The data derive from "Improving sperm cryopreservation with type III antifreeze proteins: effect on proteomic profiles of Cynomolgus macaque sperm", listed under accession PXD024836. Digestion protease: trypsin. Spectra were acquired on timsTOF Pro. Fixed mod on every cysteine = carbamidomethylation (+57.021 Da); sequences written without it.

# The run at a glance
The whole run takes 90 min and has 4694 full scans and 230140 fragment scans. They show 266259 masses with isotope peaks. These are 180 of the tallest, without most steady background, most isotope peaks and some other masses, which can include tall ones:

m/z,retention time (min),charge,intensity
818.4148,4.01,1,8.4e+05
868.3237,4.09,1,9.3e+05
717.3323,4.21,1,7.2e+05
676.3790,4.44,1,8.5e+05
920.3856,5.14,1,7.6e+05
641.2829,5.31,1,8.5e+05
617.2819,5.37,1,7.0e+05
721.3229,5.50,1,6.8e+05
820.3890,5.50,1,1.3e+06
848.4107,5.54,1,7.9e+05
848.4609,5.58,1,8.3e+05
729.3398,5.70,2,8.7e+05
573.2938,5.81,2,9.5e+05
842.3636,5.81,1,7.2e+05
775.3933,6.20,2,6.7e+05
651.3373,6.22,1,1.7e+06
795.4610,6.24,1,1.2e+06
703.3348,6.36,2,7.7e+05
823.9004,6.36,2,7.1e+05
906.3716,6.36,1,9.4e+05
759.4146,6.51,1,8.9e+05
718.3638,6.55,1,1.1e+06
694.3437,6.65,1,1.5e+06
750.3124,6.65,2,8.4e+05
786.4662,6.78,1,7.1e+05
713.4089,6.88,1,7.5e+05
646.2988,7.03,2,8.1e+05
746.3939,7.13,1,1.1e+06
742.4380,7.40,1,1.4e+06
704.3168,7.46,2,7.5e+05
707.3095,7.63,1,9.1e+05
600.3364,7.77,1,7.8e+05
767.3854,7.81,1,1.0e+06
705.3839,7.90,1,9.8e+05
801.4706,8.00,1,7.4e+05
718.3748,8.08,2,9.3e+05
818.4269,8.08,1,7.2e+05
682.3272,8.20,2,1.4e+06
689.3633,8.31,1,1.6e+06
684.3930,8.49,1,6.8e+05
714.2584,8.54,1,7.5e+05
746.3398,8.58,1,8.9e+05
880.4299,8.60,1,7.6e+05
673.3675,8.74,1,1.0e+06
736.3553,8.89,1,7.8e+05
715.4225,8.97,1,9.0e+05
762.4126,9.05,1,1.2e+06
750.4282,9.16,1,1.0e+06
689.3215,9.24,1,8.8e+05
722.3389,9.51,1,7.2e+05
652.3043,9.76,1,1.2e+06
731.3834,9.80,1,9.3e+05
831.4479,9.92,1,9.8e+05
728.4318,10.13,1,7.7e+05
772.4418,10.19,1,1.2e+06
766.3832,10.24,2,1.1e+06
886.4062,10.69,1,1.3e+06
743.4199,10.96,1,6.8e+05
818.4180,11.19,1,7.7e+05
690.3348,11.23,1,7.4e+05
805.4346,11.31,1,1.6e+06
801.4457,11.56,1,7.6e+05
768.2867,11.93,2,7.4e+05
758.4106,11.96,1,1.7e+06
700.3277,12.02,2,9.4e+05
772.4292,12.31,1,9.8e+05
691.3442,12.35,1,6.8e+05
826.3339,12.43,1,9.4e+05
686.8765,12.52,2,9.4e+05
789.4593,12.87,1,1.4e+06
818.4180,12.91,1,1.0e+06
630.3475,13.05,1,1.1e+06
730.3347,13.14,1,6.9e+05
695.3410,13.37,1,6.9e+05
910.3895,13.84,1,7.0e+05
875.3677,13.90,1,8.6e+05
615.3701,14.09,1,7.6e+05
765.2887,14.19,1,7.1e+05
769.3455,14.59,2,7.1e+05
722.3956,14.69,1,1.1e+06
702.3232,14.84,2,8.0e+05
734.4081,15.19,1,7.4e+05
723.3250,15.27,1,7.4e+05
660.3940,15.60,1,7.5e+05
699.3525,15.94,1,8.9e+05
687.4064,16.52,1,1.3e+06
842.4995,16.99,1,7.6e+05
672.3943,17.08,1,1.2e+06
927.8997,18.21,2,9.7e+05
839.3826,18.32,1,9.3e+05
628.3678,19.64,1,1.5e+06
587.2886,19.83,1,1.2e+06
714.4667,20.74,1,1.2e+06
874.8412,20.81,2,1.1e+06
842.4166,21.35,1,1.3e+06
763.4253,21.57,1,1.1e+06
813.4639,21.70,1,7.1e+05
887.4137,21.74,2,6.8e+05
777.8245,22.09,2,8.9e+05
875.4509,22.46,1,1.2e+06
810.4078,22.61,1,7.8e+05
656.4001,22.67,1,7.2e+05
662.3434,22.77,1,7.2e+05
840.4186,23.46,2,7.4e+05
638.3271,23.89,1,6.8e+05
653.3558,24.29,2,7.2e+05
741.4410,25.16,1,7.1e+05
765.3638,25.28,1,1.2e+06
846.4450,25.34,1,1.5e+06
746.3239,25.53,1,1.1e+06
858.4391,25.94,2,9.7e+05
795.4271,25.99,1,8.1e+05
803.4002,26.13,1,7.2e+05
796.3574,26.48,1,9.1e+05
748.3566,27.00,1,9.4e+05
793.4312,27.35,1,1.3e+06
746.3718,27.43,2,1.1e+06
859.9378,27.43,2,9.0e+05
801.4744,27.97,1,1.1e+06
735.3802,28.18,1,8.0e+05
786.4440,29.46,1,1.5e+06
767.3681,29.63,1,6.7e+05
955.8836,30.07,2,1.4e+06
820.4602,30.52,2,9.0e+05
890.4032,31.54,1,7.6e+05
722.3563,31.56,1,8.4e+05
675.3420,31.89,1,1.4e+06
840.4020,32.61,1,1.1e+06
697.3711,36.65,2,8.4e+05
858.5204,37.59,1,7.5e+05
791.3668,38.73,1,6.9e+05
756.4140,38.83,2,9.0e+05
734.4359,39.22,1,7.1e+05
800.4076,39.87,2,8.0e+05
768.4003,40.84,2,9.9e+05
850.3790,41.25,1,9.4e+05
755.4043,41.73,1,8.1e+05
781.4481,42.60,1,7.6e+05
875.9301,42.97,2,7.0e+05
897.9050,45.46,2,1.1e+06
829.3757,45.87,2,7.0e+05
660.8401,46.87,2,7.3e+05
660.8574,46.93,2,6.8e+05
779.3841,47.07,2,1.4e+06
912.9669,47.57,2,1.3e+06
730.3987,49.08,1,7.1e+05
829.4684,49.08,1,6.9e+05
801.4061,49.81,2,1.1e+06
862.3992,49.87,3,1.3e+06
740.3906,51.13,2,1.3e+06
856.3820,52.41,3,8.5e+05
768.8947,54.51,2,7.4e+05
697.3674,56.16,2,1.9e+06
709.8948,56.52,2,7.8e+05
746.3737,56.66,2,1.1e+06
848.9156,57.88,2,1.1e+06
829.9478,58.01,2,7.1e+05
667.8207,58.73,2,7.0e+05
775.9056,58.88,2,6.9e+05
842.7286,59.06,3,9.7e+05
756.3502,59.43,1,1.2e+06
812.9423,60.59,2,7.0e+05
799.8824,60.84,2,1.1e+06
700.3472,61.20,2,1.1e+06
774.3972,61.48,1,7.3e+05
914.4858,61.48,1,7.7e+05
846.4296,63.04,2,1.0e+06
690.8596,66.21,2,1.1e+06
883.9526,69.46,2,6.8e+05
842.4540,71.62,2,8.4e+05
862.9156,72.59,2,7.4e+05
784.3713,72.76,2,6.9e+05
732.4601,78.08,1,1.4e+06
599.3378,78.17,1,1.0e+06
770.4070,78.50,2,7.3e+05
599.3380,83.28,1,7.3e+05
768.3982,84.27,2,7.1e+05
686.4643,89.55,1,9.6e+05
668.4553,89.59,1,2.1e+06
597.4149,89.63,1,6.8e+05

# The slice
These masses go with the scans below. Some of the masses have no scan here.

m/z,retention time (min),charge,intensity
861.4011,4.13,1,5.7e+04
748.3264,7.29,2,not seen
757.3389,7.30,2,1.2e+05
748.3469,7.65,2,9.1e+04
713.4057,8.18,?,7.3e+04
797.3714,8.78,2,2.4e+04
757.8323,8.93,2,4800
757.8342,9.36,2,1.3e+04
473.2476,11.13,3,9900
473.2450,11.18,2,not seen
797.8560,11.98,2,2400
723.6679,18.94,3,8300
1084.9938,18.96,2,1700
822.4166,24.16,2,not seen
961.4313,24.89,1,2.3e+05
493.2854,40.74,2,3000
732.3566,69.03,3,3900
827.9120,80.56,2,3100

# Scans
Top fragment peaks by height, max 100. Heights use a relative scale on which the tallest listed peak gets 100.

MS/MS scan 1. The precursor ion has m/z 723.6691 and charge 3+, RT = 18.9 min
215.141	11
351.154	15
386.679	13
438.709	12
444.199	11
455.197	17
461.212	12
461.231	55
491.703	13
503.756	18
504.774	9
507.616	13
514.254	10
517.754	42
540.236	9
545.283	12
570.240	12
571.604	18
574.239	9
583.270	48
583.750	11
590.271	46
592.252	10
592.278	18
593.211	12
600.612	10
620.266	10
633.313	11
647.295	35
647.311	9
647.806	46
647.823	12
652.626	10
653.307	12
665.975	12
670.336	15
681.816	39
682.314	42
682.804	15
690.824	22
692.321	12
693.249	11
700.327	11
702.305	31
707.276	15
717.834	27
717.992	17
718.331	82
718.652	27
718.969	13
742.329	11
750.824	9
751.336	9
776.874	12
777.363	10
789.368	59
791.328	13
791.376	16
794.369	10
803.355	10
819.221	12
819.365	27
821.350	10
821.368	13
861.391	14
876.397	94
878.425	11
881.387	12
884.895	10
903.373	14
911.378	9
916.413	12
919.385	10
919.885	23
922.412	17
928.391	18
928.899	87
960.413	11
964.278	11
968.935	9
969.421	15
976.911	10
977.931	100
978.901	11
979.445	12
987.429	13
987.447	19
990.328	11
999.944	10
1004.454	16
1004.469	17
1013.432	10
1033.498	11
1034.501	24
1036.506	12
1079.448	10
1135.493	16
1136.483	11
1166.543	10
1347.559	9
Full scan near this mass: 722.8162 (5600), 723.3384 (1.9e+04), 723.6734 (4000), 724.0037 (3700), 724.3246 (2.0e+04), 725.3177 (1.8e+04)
Marked peaks:
- y4, 461.231
- y5 +E, 590.271
- y6 +Q, 718.331
- y7 +A, 789.368
- y8 +S, 876.397
- y8++, 438.709
- y9 +Q, 1004.469
- y10 +M, 1135.493
- y12++ +DL, 682.314
- y13++ +H, 750.824
- y14++ +H, 819.365
- y15++ +M, 884.895
- y16++ +S, 928.391
- y17++ +V, 977.931
- b2 +TL, 215.141
- b8++, 461.212
- b9 +L, 1034.501
- b9++, 517.754
- b10++ +M, 583.270
- b11++ +Q, 647.311
- b12++ +S, 690.824
- y4-NH3, 444.199
- y6-H2O, 700.327
- y6-NH3++, 351.154
- y7-NH3++, 386.679
- y9-NH3, 987.447
- y13-NH3++, 742.329
- y16-H2O++, 919.385
- y16-NH3++, 919.885
- y17-H2O++, 968.935
- y17-NH3++, 969.421
- b12-H2O++, 681.816
- b13-NH3++, 717.834
- precursor-NH3+++, 717.992
Top candidate: TLVSMHHDLMQSAQEGQEK
ID confidence: secure

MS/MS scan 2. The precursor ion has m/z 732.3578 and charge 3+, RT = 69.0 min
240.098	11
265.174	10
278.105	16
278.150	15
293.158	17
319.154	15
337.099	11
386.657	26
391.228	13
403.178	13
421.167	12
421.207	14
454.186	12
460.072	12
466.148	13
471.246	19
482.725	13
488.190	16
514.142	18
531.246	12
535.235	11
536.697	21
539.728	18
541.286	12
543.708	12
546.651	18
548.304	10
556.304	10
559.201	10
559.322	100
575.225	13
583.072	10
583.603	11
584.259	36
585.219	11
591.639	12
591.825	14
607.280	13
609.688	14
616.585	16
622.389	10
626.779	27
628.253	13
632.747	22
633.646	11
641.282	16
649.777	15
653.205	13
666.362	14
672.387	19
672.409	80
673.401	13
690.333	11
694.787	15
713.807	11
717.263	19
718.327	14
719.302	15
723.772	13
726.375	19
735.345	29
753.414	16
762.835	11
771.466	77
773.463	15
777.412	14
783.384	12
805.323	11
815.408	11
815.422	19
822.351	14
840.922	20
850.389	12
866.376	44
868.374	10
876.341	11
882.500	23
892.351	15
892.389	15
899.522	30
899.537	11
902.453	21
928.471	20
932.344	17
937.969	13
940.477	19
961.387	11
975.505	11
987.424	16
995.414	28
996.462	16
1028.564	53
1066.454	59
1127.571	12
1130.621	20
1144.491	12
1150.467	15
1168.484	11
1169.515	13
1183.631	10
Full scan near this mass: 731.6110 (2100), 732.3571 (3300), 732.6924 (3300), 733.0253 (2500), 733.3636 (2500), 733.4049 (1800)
Marked peaks:
- y2 +MK, 278.150
- y3 +L, 391.228
- y5 +PA, 559.322
- y6 +L, 672.409
- y7 +V, 771.466
- y8 +Q, 899.537
- y9 +E, 1028.564
- b3 +KYE, 421.207
- b5 +QW, 735.345
- b6 +M, 866.376
- b7 +E, 995.414
- b8 +A, 1066.454
- b9++ +T, 584.259
- y8-NH3, 882.500
- y10-H2O++, 556.304
- y11-NH3, 1183.631
- y11-H2O++, 591.825
- y14-NH3++, 815.408
- b4-H2O, 531.246
- b5-NH3, 718.327
- b9-NH3, 1150.467
- precursor-H2O+++, 726.375
- YEQ internal, 421.167
- EQWM internal, 575.225
Top candidate: KYEQWMEATEQVLPALMK
ID confidence: secure

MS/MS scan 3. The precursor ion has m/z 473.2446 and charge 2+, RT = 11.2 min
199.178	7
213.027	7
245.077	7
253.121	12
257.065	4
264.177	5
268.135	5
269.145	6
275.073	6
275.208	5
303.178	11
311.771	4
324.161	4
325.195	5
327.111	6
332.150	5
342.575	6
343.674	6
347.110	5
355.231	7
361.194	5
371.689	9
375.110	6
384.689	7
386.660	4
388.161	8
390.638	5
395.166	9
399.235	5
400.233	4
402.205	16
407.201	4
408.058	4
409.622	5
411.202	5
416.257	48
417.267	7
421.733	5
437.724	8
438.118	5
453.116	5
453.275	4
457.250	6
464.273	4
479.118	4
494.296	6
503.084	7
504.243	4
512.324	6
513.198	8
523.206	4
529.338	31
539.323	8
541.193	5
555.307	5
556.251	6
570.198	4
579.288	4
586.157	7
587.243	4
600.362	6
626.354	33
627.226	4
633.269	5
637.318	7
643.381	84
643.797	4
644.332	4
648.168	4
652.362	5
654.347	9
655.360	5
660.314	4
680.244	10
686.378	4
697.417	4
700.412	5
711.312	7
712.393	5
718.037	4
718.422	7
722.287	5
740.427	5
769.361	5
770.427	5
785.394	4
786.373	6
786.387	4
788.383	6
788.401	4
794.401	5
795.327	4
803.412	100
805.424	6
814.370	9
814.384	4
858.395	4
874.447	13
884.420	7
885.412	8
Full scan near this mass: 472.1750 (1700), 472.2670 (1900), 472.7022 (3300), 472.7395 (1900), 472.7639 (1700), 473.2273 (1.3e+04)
Marked peaks:
- y2 +QR, 303.178
- y3 +L, 416.257
- y4 +L, 529.338
- y5 +N, 643.381
- y6 +C, 803.412
- y6++, 402.205
- y7 +A, 874.447
- y7++, 437.724
- y3-NH3, 399.235
- y5-NH3, 626.354
- y6-NH3, 786.387
- b5-NH3, 513.198
- LLQ internal, 355.231
- CNL internal, 388.161
Top candidate: AACNLLQR
ID confidence: secure

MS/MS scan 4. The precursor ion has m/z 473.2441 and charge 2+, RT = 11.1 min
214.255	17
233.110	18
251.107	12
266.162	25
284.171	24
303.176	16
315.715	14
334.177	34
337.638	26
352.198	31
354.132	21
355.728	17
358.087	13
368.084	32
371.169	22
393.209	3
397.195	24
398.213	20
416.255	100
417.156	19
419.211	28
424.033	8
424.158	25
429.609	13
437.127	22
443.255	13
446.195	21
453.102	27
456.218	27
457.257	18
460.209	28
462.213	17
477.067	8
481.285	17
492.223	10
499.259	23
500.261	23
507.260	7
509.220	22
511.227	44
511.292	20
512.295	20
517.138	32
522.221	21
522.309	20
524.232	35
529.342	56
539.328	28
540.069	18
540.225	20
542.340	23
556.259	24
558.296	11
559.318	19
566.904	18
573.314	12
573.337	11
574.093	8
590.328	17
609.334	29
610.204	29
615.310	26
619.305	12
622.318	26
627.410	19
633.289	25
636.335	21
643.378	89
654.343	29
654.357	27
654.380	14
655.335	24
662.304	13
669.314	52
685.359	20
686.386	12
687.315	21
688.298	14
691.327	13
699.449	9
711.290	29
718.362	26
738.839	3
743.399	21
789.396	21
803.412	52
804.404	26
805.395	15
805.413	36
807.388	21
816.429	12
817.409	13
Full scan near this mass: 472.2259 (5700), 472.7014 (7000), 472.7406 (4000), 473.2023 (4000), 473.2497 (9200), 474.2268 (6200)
The same precursor as scan 3 and at about the same time. Recurring here: that scan's y2, y3, y4, y5 and y6.
Marked peaks:
- y2 +QR, 303.176
- y3 +L, 416.255
- y4 +L, 529.342
- y5 +N, 643.378
- y6 +C, 803.412
- b4, 417.156
Top candidate: AACNLLQR
ID confidence: favoured

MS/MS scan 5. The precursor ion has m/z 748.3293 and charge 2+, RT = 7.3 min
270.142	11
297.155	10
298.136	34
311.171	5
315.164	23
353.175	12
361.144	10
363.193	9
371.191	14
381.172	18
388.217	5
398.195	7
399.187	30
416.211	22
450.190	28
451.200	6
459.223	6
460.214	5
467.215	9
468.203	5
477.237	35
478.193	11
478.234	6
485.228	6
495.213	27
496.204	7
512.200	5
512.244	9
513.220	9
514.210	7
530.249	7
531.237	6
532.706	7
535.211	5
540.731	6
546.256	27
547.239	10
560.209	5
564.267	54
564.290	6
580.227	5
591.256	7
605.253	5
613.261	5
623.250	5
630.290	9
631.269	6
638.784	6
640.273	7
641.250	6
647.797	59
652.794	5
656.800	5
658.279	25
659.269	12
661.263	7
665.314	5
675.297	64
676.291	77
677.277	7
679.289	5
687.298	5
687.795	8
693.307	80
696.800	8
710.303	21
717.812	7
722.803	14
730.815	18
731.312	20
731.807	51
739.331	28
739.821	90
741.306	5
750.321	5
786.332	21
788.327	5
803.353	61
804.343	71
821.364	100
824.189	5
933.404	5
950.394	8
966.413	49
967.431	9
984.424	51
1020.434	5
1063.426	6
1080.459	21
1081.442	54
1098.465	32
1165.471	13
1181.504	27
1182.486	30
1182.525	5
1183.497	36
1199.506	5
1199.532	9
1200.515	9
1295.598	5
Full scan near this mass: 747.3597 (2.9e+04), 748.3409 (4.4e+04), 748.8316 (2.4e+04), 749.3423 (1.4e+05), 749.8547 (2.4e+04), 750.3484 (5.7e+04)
Marked peaks:
- y3 +TSR, 363.193
- y4 +N, 477.237
- y5 +S, 564.267
- y6 +E(-18.01), 675.297
- y7 +Q, 803.353
- y8 +Y, 966.413
- y9 +N, 1080.459
- y9++, 540.731
- y10 +T, 1181.504
- y10++, 591.256
- y11++ +L, 647.797
- b3 +SNL, 315.164
- b4 +T, 416.211
- b5 +N, 530.249
- b6 +Y, 693.307
- b7 +Q, 821.364
- y4-H2O, 459.223
- y4-NH3, 460.214
- y5-H2O, 546.256
- y5-NH3, 547.239
- y6-NH3, 658.279
- y7-NH3, 786.332
- y9-NH3, 1063.426
- y11-H2O++, 638.784
- b3-H2O, 297.155
- b3-NH3, 298.136
- b4-H2O, 398.195
- b4-NH3, 399.187
- b5-H2O, 512.244
- b5-NH3, 513.220
- b6-NH3, 676.291
- b7-NH3, 804.343
- a4, 388.217
- a6, 665.314
- precursor-H2O++, 739.331
- precursor-NH3++, 739.821
Top candidate: SNLTNYQE(-18.01)SNTSR
ID confidence: uncertain
Could also be: SNLT(-18.01)NYQESNTSR (outside chance)

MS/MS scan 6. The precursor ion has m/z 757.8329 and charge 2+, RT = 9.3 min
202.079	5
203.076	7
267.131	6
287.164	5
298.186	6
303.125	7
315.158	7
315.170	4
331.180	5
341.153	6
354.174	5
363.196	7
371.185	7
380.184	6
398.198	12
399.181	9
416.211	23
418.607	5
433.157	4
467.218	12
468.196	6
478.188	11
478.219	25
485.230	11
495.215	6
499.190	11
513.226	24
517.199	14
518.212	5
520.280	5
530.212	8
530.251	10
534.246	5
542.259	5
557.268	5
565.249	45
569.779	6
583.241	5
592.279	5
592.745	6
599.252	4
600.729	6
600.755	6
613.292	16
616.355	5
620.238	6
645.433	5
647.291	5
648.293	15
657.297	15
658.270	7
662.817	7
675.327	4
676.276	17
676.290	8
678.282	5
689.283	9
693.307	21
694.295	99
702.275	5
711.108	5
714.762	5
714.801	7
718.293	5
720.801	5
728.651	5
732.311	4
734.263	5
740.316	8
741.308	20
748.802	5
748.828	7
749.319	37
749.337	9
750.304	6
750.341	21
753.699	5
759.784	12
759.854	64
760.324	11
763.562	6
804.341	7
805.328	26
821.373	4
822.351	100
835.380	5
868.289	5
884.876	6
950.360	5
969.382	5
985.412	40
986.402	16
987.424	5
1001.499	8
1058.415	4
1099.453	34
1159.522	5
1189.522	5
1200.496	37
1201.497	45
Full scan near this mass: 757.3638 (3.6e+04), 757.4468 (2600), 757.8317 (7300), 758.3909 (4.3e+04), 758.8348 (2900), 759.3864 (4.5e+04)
Marked peaks:
- y3 +TSR, 363.196
- y4 +N(+0.98), 478.219
- y5 +S, 565.249
- y6 +E, 694.295
- y7 +Q, 822.351
- y8 +Y, 985.412
- y9 +N, 1099.453
- y10 +T, 1200.496
- y10++, 600.755
- y11++ +L, 657.297
- b2 +SN, 202.079
- b3 +L, 315.170
- b4 +T, 416.211
- b5 +N, 530.251
- b6 +Y, 693.307
- b7 +Q, 821.373
- y6-H2O, 676.276
- y7-NH3, 805.328
- y11-H2O++, 648.293
- b4-H2O, 398.198
- b4-NH3, 399.181
- b5-NH3, 513.226
- b6-NH3, 676.290
- b7-NH3, 804.341
- a3, 287.164
- precursor-H2O++, 748.828
- precursor-NH3++, 749.319
- precursor-H2O++ isotope, 749.337
- y10 isotope, 1201.497
Top candidate: SNLTNYQESN(+0.98)TSR
ID confidence: secure

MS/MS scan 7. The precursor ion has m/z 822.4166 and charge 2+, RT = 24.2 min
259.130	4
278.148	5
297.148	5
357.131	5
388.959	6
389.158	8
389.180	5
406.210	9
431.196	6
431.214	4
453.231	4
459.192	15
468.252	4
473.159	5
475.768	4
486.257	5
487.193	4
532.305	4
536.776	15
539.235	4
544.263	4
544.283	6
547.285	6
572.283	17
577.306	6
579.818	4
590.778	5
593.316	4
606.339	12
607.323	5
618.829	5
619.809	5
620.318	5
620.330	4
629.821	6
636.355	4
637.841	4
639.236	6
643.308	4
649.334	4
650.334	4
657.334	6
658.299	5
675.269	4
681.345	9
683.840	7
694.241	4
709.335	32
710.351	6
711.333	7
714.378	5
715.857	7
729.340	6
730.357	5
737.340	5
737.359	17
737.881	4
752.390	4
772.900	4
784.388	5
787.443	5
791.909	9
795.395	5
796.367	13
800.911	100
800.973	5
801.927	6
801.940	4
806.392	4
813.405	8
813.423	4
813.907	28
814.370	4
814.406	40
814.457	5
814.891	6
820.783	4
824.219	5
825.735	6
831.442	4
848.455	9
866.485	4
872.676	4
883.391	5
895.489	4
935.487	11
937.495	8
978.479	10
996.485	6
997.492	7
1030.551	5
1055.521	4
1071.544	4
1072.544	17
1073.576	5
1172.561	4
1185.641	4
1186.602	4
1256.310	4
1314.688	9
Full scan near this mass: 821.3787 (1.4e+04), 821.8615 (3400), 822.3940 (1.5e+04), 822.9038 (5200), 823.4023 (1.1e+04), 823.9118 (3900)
Marked peaks:
- y2 +MK, 278.148
- y3 +Q, 406.210
- y4 +K(+43.01), 577.306
- y7 +SIA, 848.455
- y8 +S, 935.487
- y8++, 468.252
- y9 +H, 1072.544
- y9++, 536.776
- y10++ +I, 593.316
- y13++ +CGA, 737.359
- b5, 459.192
- b6 +I, 572.283
- b7 +H, 709.335
- b8 +S, 796.367
- b9 +S, 883.391
- b10 +I, 996.485
- b12++ +AK(+43.01), 619.809
- b13++ +Q, 683.840
- y3-NH3, 389.180
- y9-NH3, 1055.521
- y11-NH3++, 620.318
- b10-H2O, 978.479
- a6, 544.283
- a7, 681.345
- precursor-H2O++, 813.405
- precursor-NH3++, 813.907
- precursor-NH3++ isotope, 814.406
- b10 isotope, 997.492
Top candidate: GLCGAIHSSIAK(+43.01)QMK
ID confidence: probable

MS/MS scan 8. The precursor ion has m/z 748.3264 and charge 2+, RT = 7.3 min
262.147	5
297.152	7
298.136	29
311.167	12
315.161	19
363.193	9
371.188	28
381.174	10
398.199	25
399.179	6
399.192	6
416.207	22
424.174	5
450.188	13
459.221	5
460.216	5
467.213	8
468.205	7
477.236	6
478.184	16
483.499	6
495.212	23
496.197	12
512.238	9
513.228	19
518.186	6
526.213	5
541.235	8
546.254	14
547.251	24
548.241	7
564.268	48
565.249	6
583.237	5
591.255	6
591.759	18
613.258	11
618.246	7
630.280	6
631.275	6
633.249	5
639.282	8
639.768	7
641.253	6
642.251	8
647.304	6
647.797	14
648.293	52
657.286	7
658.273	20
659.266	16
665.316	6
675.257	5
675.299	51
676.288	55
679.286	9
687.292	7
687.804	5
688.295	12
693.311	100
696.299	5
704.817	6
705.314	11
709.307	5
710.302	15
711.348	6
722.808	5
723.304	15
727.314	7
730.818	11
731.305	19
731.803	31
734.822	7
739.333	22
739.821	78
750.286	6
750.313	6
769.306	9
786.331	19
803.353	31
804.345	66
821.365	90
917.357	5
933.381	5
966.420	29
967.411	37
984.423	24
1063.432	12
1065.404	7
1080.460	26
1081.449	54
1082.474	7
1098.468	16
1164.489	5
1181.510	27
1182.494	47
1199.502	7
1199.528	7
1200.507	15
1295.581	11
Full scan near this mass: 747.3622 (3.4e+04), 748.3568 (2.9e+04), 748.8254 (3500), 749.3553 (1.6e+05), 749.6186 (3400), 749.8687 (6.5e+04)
Marked peaks:
- y2 +SR, 262.147
- y3 +T, 363.193
- y4 +N, 477.236
- y5 +S, 564.268
- y6 +E, 693.311
- y7 +Q, 821.365
- y8 +Y, 984.423
- y9 +N, 1098.468
- y10 +T(-18.01), 1181.510
- y10++, 591.255
- y11++ +L, 647.797
- y12++ +N, 704.817
- b3 +SNL, 315.161
- b4 +T(-18.01), 398.199
- b5 +N, 512.238
- b6 +Y, 675.299
- b7 +Q, 803.353
- y4-H2O, 459.221
- y4-NH3, 460.216
- y5-H2O, 546.254
- y5-NH3, 547.251
- y6-NH3, 676.288
- y7-NH3, 804.345
- y8-H2O, 966.420
- y8-NH3, 967.411
- y9-H2O, 1080.460
- y9-NH3, 1081.449
- y10-NH3, 1164.489
- y11-NH3++, 639.282
- y12-NH3++, 696.299
- b3-H2O, 297.152
- b3-NH3, 298.136
- b4-NH3, 381.174
- b5-NH3, 495.212
- b6-H2O, 657.286
- b6-NH3, 658.273
- b7-NH3, 786.331
- a6, 647.304
- precursor-H2O++, 739.333
- precursor-NH3++, 739.821
- NLT(-18.01) internal, 311.167
Top candidate: SNLT(-18.01)NYQESNTSR
ID confidence: outside chance
Could also be: SNLTNYQE(-18.01)SNTSR (outside chance); SNLTNYQES(-18.01)NTSR (outside chance)

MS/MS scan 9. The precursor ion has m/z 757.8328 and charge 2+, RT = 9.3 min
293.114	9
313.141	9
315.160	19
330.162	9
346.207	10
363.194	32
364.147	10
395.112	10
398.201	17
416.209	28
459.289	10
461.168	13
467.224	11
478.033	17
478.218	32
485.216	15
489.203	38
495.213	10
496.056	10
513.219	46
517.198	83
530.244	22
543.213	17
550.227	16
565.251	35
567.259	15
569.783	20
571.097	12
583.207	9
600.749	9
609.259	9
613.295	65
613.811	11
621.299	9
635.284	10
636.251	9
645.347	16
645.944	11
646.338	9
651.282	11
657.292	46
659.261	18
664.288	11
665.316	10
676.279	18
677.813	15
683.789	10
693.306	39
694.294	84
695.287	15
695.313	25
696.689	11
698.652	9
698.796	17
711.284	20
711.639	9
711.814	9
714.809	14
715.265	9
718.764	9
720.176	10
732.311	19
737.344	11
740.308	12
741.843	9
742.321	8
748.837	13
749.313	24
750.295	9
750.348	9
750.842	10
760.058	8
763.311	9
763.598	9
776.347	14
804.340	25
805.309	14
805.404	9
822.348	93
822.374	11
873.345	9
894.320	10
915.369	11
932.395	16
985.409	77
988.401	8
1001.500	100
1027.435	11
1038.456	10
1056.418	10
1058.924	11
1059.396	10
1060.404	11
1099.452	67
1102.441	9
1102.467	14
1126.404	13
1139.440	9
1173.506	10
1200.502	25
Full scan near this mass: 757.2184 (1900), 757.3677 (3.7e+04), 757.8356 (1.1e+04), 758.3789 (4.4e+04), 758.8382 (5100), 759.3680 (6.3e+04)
Same precursor as scan 6 and at about the same time. The peaks in common include that scan's y5, y6, y7, y8, y9, y10, y10++ and y11++.
Marked peaks:
- y3 +TSR, 363.194
- y4 +N(+0.98), 478.218
- y5 +S, 565.251
- y6 +E, 694.294
- y7 +Q, 822.348
- y8 +Y, 985.409
- y9 +N, 1099.452
- y9++, 550.227
- y10 +T, 1200.502
- y10++, 600.749
- y11++ +L, 657.292
- b3 +SNL, 315.160
- b4 +T, 416.209
- b5 +N, 530.244
- b6 +Y, 693.306
- y6-H2O, 676.279
- y7-NH3, 805.309
- b4-H2O, 398.201
- b5-NH3, 513.219
- b7-NH3, 804.340
- b8-H2O, 932.395
- a6, 665.316
- precursor-H2O++, 748.837
- precursor-NH3++, 749.313
Top candidate: SNLTNYQESN(+0.98)TSR
ID confidence: secure

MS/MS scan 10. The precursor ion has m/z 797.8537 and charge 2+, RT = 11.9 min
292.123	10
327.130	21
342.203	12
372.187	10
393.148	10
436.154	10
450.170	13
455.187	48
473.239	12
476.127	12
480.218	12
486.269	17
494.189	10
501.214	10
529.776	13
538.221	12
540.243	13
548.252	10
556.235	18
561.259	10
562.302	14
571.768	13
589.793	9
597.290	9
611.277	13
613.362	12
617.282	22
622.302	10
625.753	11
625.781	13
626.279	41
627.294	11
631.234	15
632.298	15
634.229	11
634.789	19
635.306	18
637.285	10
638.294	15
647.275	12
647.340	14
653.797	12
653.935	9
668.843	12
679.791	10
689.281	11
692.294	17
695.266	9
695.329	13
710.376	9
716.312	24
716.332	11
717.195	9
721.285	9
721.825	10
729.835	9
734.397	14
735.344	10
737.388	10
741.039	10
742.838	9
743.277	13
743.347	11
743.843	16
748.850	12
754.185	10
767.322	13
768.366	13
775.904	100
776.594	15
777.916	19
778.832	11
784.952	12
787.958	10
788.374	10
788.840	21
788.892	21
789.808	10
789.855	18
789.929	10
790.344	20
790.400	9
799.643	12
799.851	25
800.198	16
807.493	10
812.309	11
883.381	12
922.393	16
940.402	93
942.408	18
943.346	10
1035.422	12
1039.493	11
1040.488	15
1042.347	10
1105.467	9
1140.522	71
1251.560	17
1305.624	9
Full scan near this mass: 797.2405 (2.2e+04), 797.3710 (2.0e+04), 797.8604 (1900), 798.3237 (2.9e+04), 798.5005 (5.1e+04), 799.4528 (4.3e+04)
Marked peaks:
- y3 +YYK, 473.239
- y6 +HAS, 768.366
- y7 +N(+0.98), 883.381
- y8 +G, 940.402
- y9 +V, 1039.493
- y10 +T, 1140.522
- y11++ +Q, 634.789
- y12++ +Y, 716.332
- b2 +YY, 327.130
- b3 +Q, 455.187
- b4 +T, 556.235
- y8-H2O, 922.393
- y11-NH3, 1251.560
- y11-H2O++, 625.781
- y11-NH3++, 626.279
- b4-H2O, 538.221
- b5-H2O, 637.285
- b5-NH3, 638.294
- b10-NH3, 1105.467
- precursor-H2O++, 788.840
Top candidate: YYQTVGN(+0.98)HASYYK
ID confidence: probable

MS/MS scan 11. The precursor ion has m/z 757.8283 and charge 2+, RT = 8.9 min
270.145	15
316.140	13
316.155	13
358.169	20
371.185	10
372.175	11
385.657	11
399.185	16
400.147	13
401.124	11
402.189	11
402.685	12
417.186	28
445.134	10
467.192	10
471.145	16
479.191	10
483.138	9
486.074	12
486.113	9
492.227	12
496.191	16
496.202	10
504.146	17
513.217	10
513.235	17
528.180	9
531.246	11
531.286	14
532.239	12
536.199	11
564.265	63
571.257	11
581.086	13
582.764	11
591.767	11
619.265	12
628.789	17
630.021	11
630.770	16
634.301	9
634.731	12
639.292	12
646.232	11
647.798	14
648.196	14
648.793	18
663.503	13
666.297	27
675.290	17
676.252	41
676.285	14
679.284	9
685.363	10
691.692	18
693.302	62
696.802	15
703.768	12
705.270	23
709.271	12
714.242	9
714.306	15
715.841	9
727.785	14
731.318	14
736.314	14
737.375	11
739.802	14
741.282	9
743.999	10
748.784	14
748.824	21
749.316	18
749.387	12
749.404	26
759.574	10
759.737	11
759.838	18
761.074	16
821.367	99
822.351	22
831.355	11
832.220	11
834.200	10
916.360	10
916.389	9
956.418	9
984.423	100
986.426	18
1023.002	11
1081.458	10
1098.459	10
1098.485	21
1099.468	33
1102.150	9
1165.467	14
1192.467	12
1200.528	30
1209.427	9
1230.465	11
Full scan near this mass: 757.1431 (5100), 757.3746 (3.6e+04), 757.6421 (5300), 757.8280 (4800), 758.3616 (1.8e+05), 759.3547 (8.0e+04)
Marked peaks:
- y5, 564.265
- y6 +E, 693.302
- y7 +Q, 821.367
- y8 +Y, 984.423
- y9 +N, 1098.485
- y12++ +N(+0.98)LT, 714.306
- b3 +SN(+0.98)L, 316.155
- b5 +TN, 531.246
- b7 +YQ, 822.351
- y6-H2O, 675.290
- y7-H2O++, 402.189
- y7-NH3++, 402.685
- y9-NH3, 1081.458
- y11-H2O++, 647.798
- b4-H2O, 399.185
- b5-H2O, 513.235
- b6-H2O, 676.285
- precursor-H2O++, 748.824
- precursor-NH3++, 749.316
Top candidate: SN(+0.98)LTNYQESNTSR
ID confidence: probable

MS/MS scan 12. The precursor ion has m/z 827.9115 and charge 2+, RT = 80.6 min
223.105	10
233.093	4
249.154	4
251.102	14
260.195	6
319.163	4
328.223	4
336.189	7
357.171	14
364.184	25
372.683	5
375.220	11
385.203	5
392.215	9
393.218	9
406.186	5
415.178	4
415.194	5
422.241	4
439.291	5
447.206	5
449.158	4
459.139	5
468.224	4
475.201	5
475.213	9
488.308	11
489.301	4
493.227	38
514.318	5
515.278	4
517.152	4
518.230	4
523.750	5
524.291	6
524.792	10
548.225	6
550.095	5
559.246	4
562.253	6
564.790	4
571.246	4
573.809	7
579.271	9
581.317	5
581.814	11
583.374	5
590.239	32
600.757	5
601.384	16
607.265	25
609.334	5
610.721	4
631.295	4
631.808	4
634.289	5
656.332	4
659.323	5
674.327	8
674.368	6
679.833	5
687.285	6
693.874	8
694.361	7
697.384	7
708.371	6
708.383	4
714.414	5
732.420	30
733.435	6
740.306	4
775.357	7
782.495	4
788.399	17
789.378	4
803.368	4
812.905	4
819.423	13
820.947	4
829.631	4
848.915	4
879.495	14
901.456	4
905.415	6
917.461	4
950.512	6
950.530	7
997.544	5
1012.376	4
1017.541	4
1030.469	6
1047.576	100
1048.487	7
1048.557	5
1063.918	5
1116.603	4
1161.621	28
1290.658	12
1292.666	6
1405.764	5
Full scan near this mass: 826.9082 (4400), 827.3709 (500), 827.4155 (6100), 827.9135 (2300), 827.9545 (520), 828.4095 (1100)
Marked peaks:
- y2 +LK, 260.195
- y4 +WY, 609.334
- y8, 1047.576
- y8++, 524.291
- y9++ +D, 581.814
- b3 +LSY, 364.184
- b4 +E, 493.227
- b8, 917.461
- y6-H2O, 819.423
- b4-H2O, 475.213
- b5-H2O, 590.239
- a3, 336.189
- VEW internal, 415.194
Top candidate: LSYEDIPVEWYLK
ID confidence: uncertain
Could also be: LSYEDPIVEWYLK (outside chance)

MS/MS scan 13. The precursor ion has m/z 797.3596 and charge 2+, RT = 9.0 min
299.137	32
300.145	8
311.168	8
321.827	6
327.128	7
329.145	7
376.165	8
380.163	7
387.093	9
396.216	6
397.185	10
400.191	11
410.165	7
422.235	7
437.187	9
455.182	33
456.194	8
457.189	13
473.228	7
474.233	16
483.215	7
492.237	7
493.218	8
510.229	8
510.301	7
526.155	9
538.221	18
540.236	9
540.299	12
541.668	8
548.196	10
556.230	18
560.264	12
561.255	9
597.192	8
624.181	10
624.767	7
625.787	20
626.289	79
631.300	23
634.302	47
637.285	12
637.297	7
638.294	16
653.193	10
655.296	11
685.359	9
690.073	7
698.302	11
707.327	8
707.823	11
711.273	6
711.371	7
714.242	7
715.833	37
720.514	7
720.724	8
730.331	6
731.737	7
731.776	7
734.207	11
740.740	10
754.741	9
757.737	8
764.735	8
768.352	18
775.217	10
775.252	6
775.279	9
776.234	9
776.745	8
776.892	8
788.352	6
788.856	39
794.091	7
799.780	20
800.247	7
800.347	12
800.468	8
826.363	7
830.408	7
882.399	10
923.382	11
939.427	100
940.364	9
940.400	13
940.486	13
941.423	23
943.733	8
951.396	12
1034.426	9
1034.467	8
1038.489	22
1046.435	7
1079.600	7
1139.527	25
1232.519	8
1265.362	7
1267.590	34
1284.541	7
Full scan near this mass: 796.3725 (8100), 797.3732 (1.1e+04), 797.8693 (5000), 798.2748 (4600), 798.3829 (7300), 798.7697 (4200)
Against scan 10, the neutral mass is about 0.99 Da lighter. Recurring here: scan 10's b2, b3, b4, y3 and y6. Shifted by that mass, divided by the ion's charge: scan 10's y7 to 882.399, y8 to 939.427, y9 to 1038.489, y10 to 1139.527, y11++ to 634.302.
Marked peaks:
- y3 +YYK, 473.228
- y4 +S, 560.264
- y5 +A, 631.300
- y6 +H, 768.352
- y7 +N, 882.399
- y8 +G, 939.427
- y9 +V, 1038.489
- y10 +T, 1139.527
- y11 +Q, 1267.590
- y11++, 634.302
- y12++ +Y, 715.833
- b2 +YY, 327.128
- b3 +Q, 455.182
- b4 +T, 556.230
- b5 +V, 655.296
- b7 +GN, 826.363
- b9 +HA, 1034.467
- b10++ +S, 561.255
- b11 +Y, 1284.541
- y6-NH3++, 376.165
- y11-NH3++, 625.787
- y12-NH3++, 707.327
- b3-H2O, 437.187
- b4-H2O, 538.221
- b5-H2O, 637.297
- b5-NH3, 638.294
- a2, 299.137
- precursor-H2O++, 788.352
- precursor-NH3++, 788.856
- GNHA internal, 380.163
- YQTV internal, 492.237
- y12-NH3++ isotope, 707.823
Top candidate: YYQTVGNHASYYK
ID confidence: secure

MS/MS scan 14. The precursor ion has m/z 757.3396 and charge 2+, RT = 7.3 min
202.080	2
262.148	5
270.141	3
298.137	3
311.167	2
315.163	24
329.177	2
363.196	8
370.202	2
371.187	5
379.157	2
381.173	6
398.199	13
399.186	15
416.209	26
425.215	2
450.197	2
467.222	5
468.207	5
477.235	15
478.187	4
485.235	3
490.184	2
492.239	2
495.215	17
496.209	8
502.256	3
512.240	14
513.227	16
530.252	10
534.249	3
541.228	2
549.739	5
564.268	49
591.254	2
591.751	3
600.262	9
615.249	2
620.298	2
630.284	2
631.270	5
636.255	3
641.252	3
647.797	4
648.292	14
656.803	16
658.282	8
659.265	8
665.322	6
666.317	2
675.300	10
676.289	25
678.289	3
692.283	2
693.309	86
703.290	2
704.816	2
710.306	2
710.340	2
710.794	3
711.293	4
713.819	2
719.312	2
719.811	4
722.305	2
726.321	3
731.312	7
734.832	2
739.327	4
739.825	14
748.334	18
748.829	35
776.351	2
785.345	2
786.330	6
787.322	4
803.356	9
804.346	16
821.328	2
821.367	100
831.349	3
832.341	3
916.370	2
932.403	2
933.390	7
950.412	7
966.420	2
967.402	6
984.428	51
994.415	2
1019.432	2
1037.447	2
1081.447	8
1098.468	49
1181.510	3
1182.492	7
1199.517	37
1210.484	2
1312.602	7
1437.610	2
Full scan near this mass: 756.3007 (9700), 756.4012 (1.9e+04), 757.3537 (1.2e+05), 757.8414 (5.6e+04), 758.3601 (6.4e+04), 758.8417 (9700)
Relative to scan 11, this peptide measures about 0.98 Da lighter. Shared peaks include scan 11's y5, y8 and y9. Moved by the same mass, divided by the ion's charge: that scan's b7 to 821.367, y12++ to 713.819.
Marked peaks:
- y2 +SR, 262.148
- y3 +T, 363.196
- y4 +N, 477.235
- y5 +S, 564.268
- y8 +YQE, 984.428
- y9 +N, 1098.468
- y9++, 549.739
- y10 +T, 1199.517
- y10++, 600.262
- y11 +L, 1312.602
- y11++, 656.803
- y12++ +N, 713.819
- b2 +SN, 202.080
- b3 +L, 315.163
- b4 +T, 416.209
- b5 +N, 530.252
- b6 +Y, 693.309
- b7 +Q, 821.367
- b8 +E, 950.412
- b9 +S, 1037.447
- y8-H2O, 966.420
- y8-NH3, 967.402
- y9-NH3, 1081.447
- y9-NH3++, 541.228
- y10-H2O, 1181.510
- y10-NH3, 1182.492
- y10-H2O++, 591.254
- y10-NH3++, 591.751
- y11-H2O++, 647.797
- y11-NH3++, 648.292
- y12-H2O++, 704.816
- b3-NH3, 298.137
- b4-H2O, 398.199
- b4-NH3, 399.186
- b5-H2O, 512.240
- b5-NH3, 513.227
- b6-H2O, 675.300
- b6-NH3, 676.289
- b7-H2O, 803.356
- b7-NH3, 804.346
- b8-H2O, 932.403
- b8-NH3, 933.390
- b9-H2O, 1019.432
- a5, 502.256
- a6, 665.322
- precursor-H2O++, 748.334
- precursor-NH3++, 748.829
- NLT-H2O internal, 311.167
- NLT internal, 329.177
- TNY internal, 379.157
- LTNY internal, 492.239
Top candidate: SNLTNYQESNTSR
ID confidence: secure

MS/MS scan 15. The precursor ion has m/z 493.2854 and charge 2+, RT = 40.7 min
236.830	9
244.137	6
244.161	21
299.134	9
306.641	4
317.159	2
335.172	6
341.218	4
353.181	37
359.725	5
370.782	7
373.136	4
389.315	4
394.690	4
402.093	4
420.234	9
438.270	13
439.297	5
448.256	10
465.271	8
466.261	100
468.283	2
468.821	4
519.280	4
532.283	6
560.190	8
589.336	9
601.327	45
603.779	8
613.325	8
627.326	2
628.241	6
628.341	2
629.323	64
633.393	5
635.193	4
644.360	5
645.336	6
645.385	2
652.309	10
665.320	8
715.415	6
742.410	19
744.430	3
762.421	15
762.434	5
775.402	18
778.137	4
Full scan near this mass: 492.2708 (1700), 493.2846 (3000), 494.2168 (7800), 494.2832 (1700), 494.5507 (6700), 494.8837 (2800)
Marked peaks: no assignments
Top candidate: unknown

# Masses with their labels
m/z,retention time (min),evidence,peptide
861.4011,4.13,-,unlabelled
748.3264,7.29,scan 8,SNLT(-18.01)NYQESNTSR (only a guess)
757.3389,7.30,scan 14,SNLTNYQESNTSR
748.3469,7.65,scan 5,SNLTNYQE(-18.01)SNTSR (uncertain)
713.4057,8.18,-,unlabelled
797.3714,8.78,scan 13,YYQTVGNHASYYK
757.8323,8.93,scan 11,SN(+0.98)LTNYQESNTSR
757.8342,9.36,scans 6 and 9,SNLTNYQESN(+0.98)TSR
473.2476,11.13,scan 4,AACNLLQR (uncertain)
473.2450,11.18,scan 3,AACNLLQR
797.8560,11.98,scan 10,YYQTVGN(+0.98)HASYYK
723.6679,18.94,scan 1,TLVSMHHDLMQSAQEGQEK
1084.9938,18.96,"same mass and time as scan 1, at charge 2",TLVSMHHDLMQSAQEGQEK
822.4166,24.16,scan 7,GLCGAIHSSIAK(+43.01)QMK
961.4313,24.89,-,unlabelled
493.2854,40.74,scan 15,unlabelled
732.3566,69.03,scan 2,KYEQWMEATEQVLPALMK
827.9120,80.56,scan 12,LSYEDIPVEWYLK (uncertain)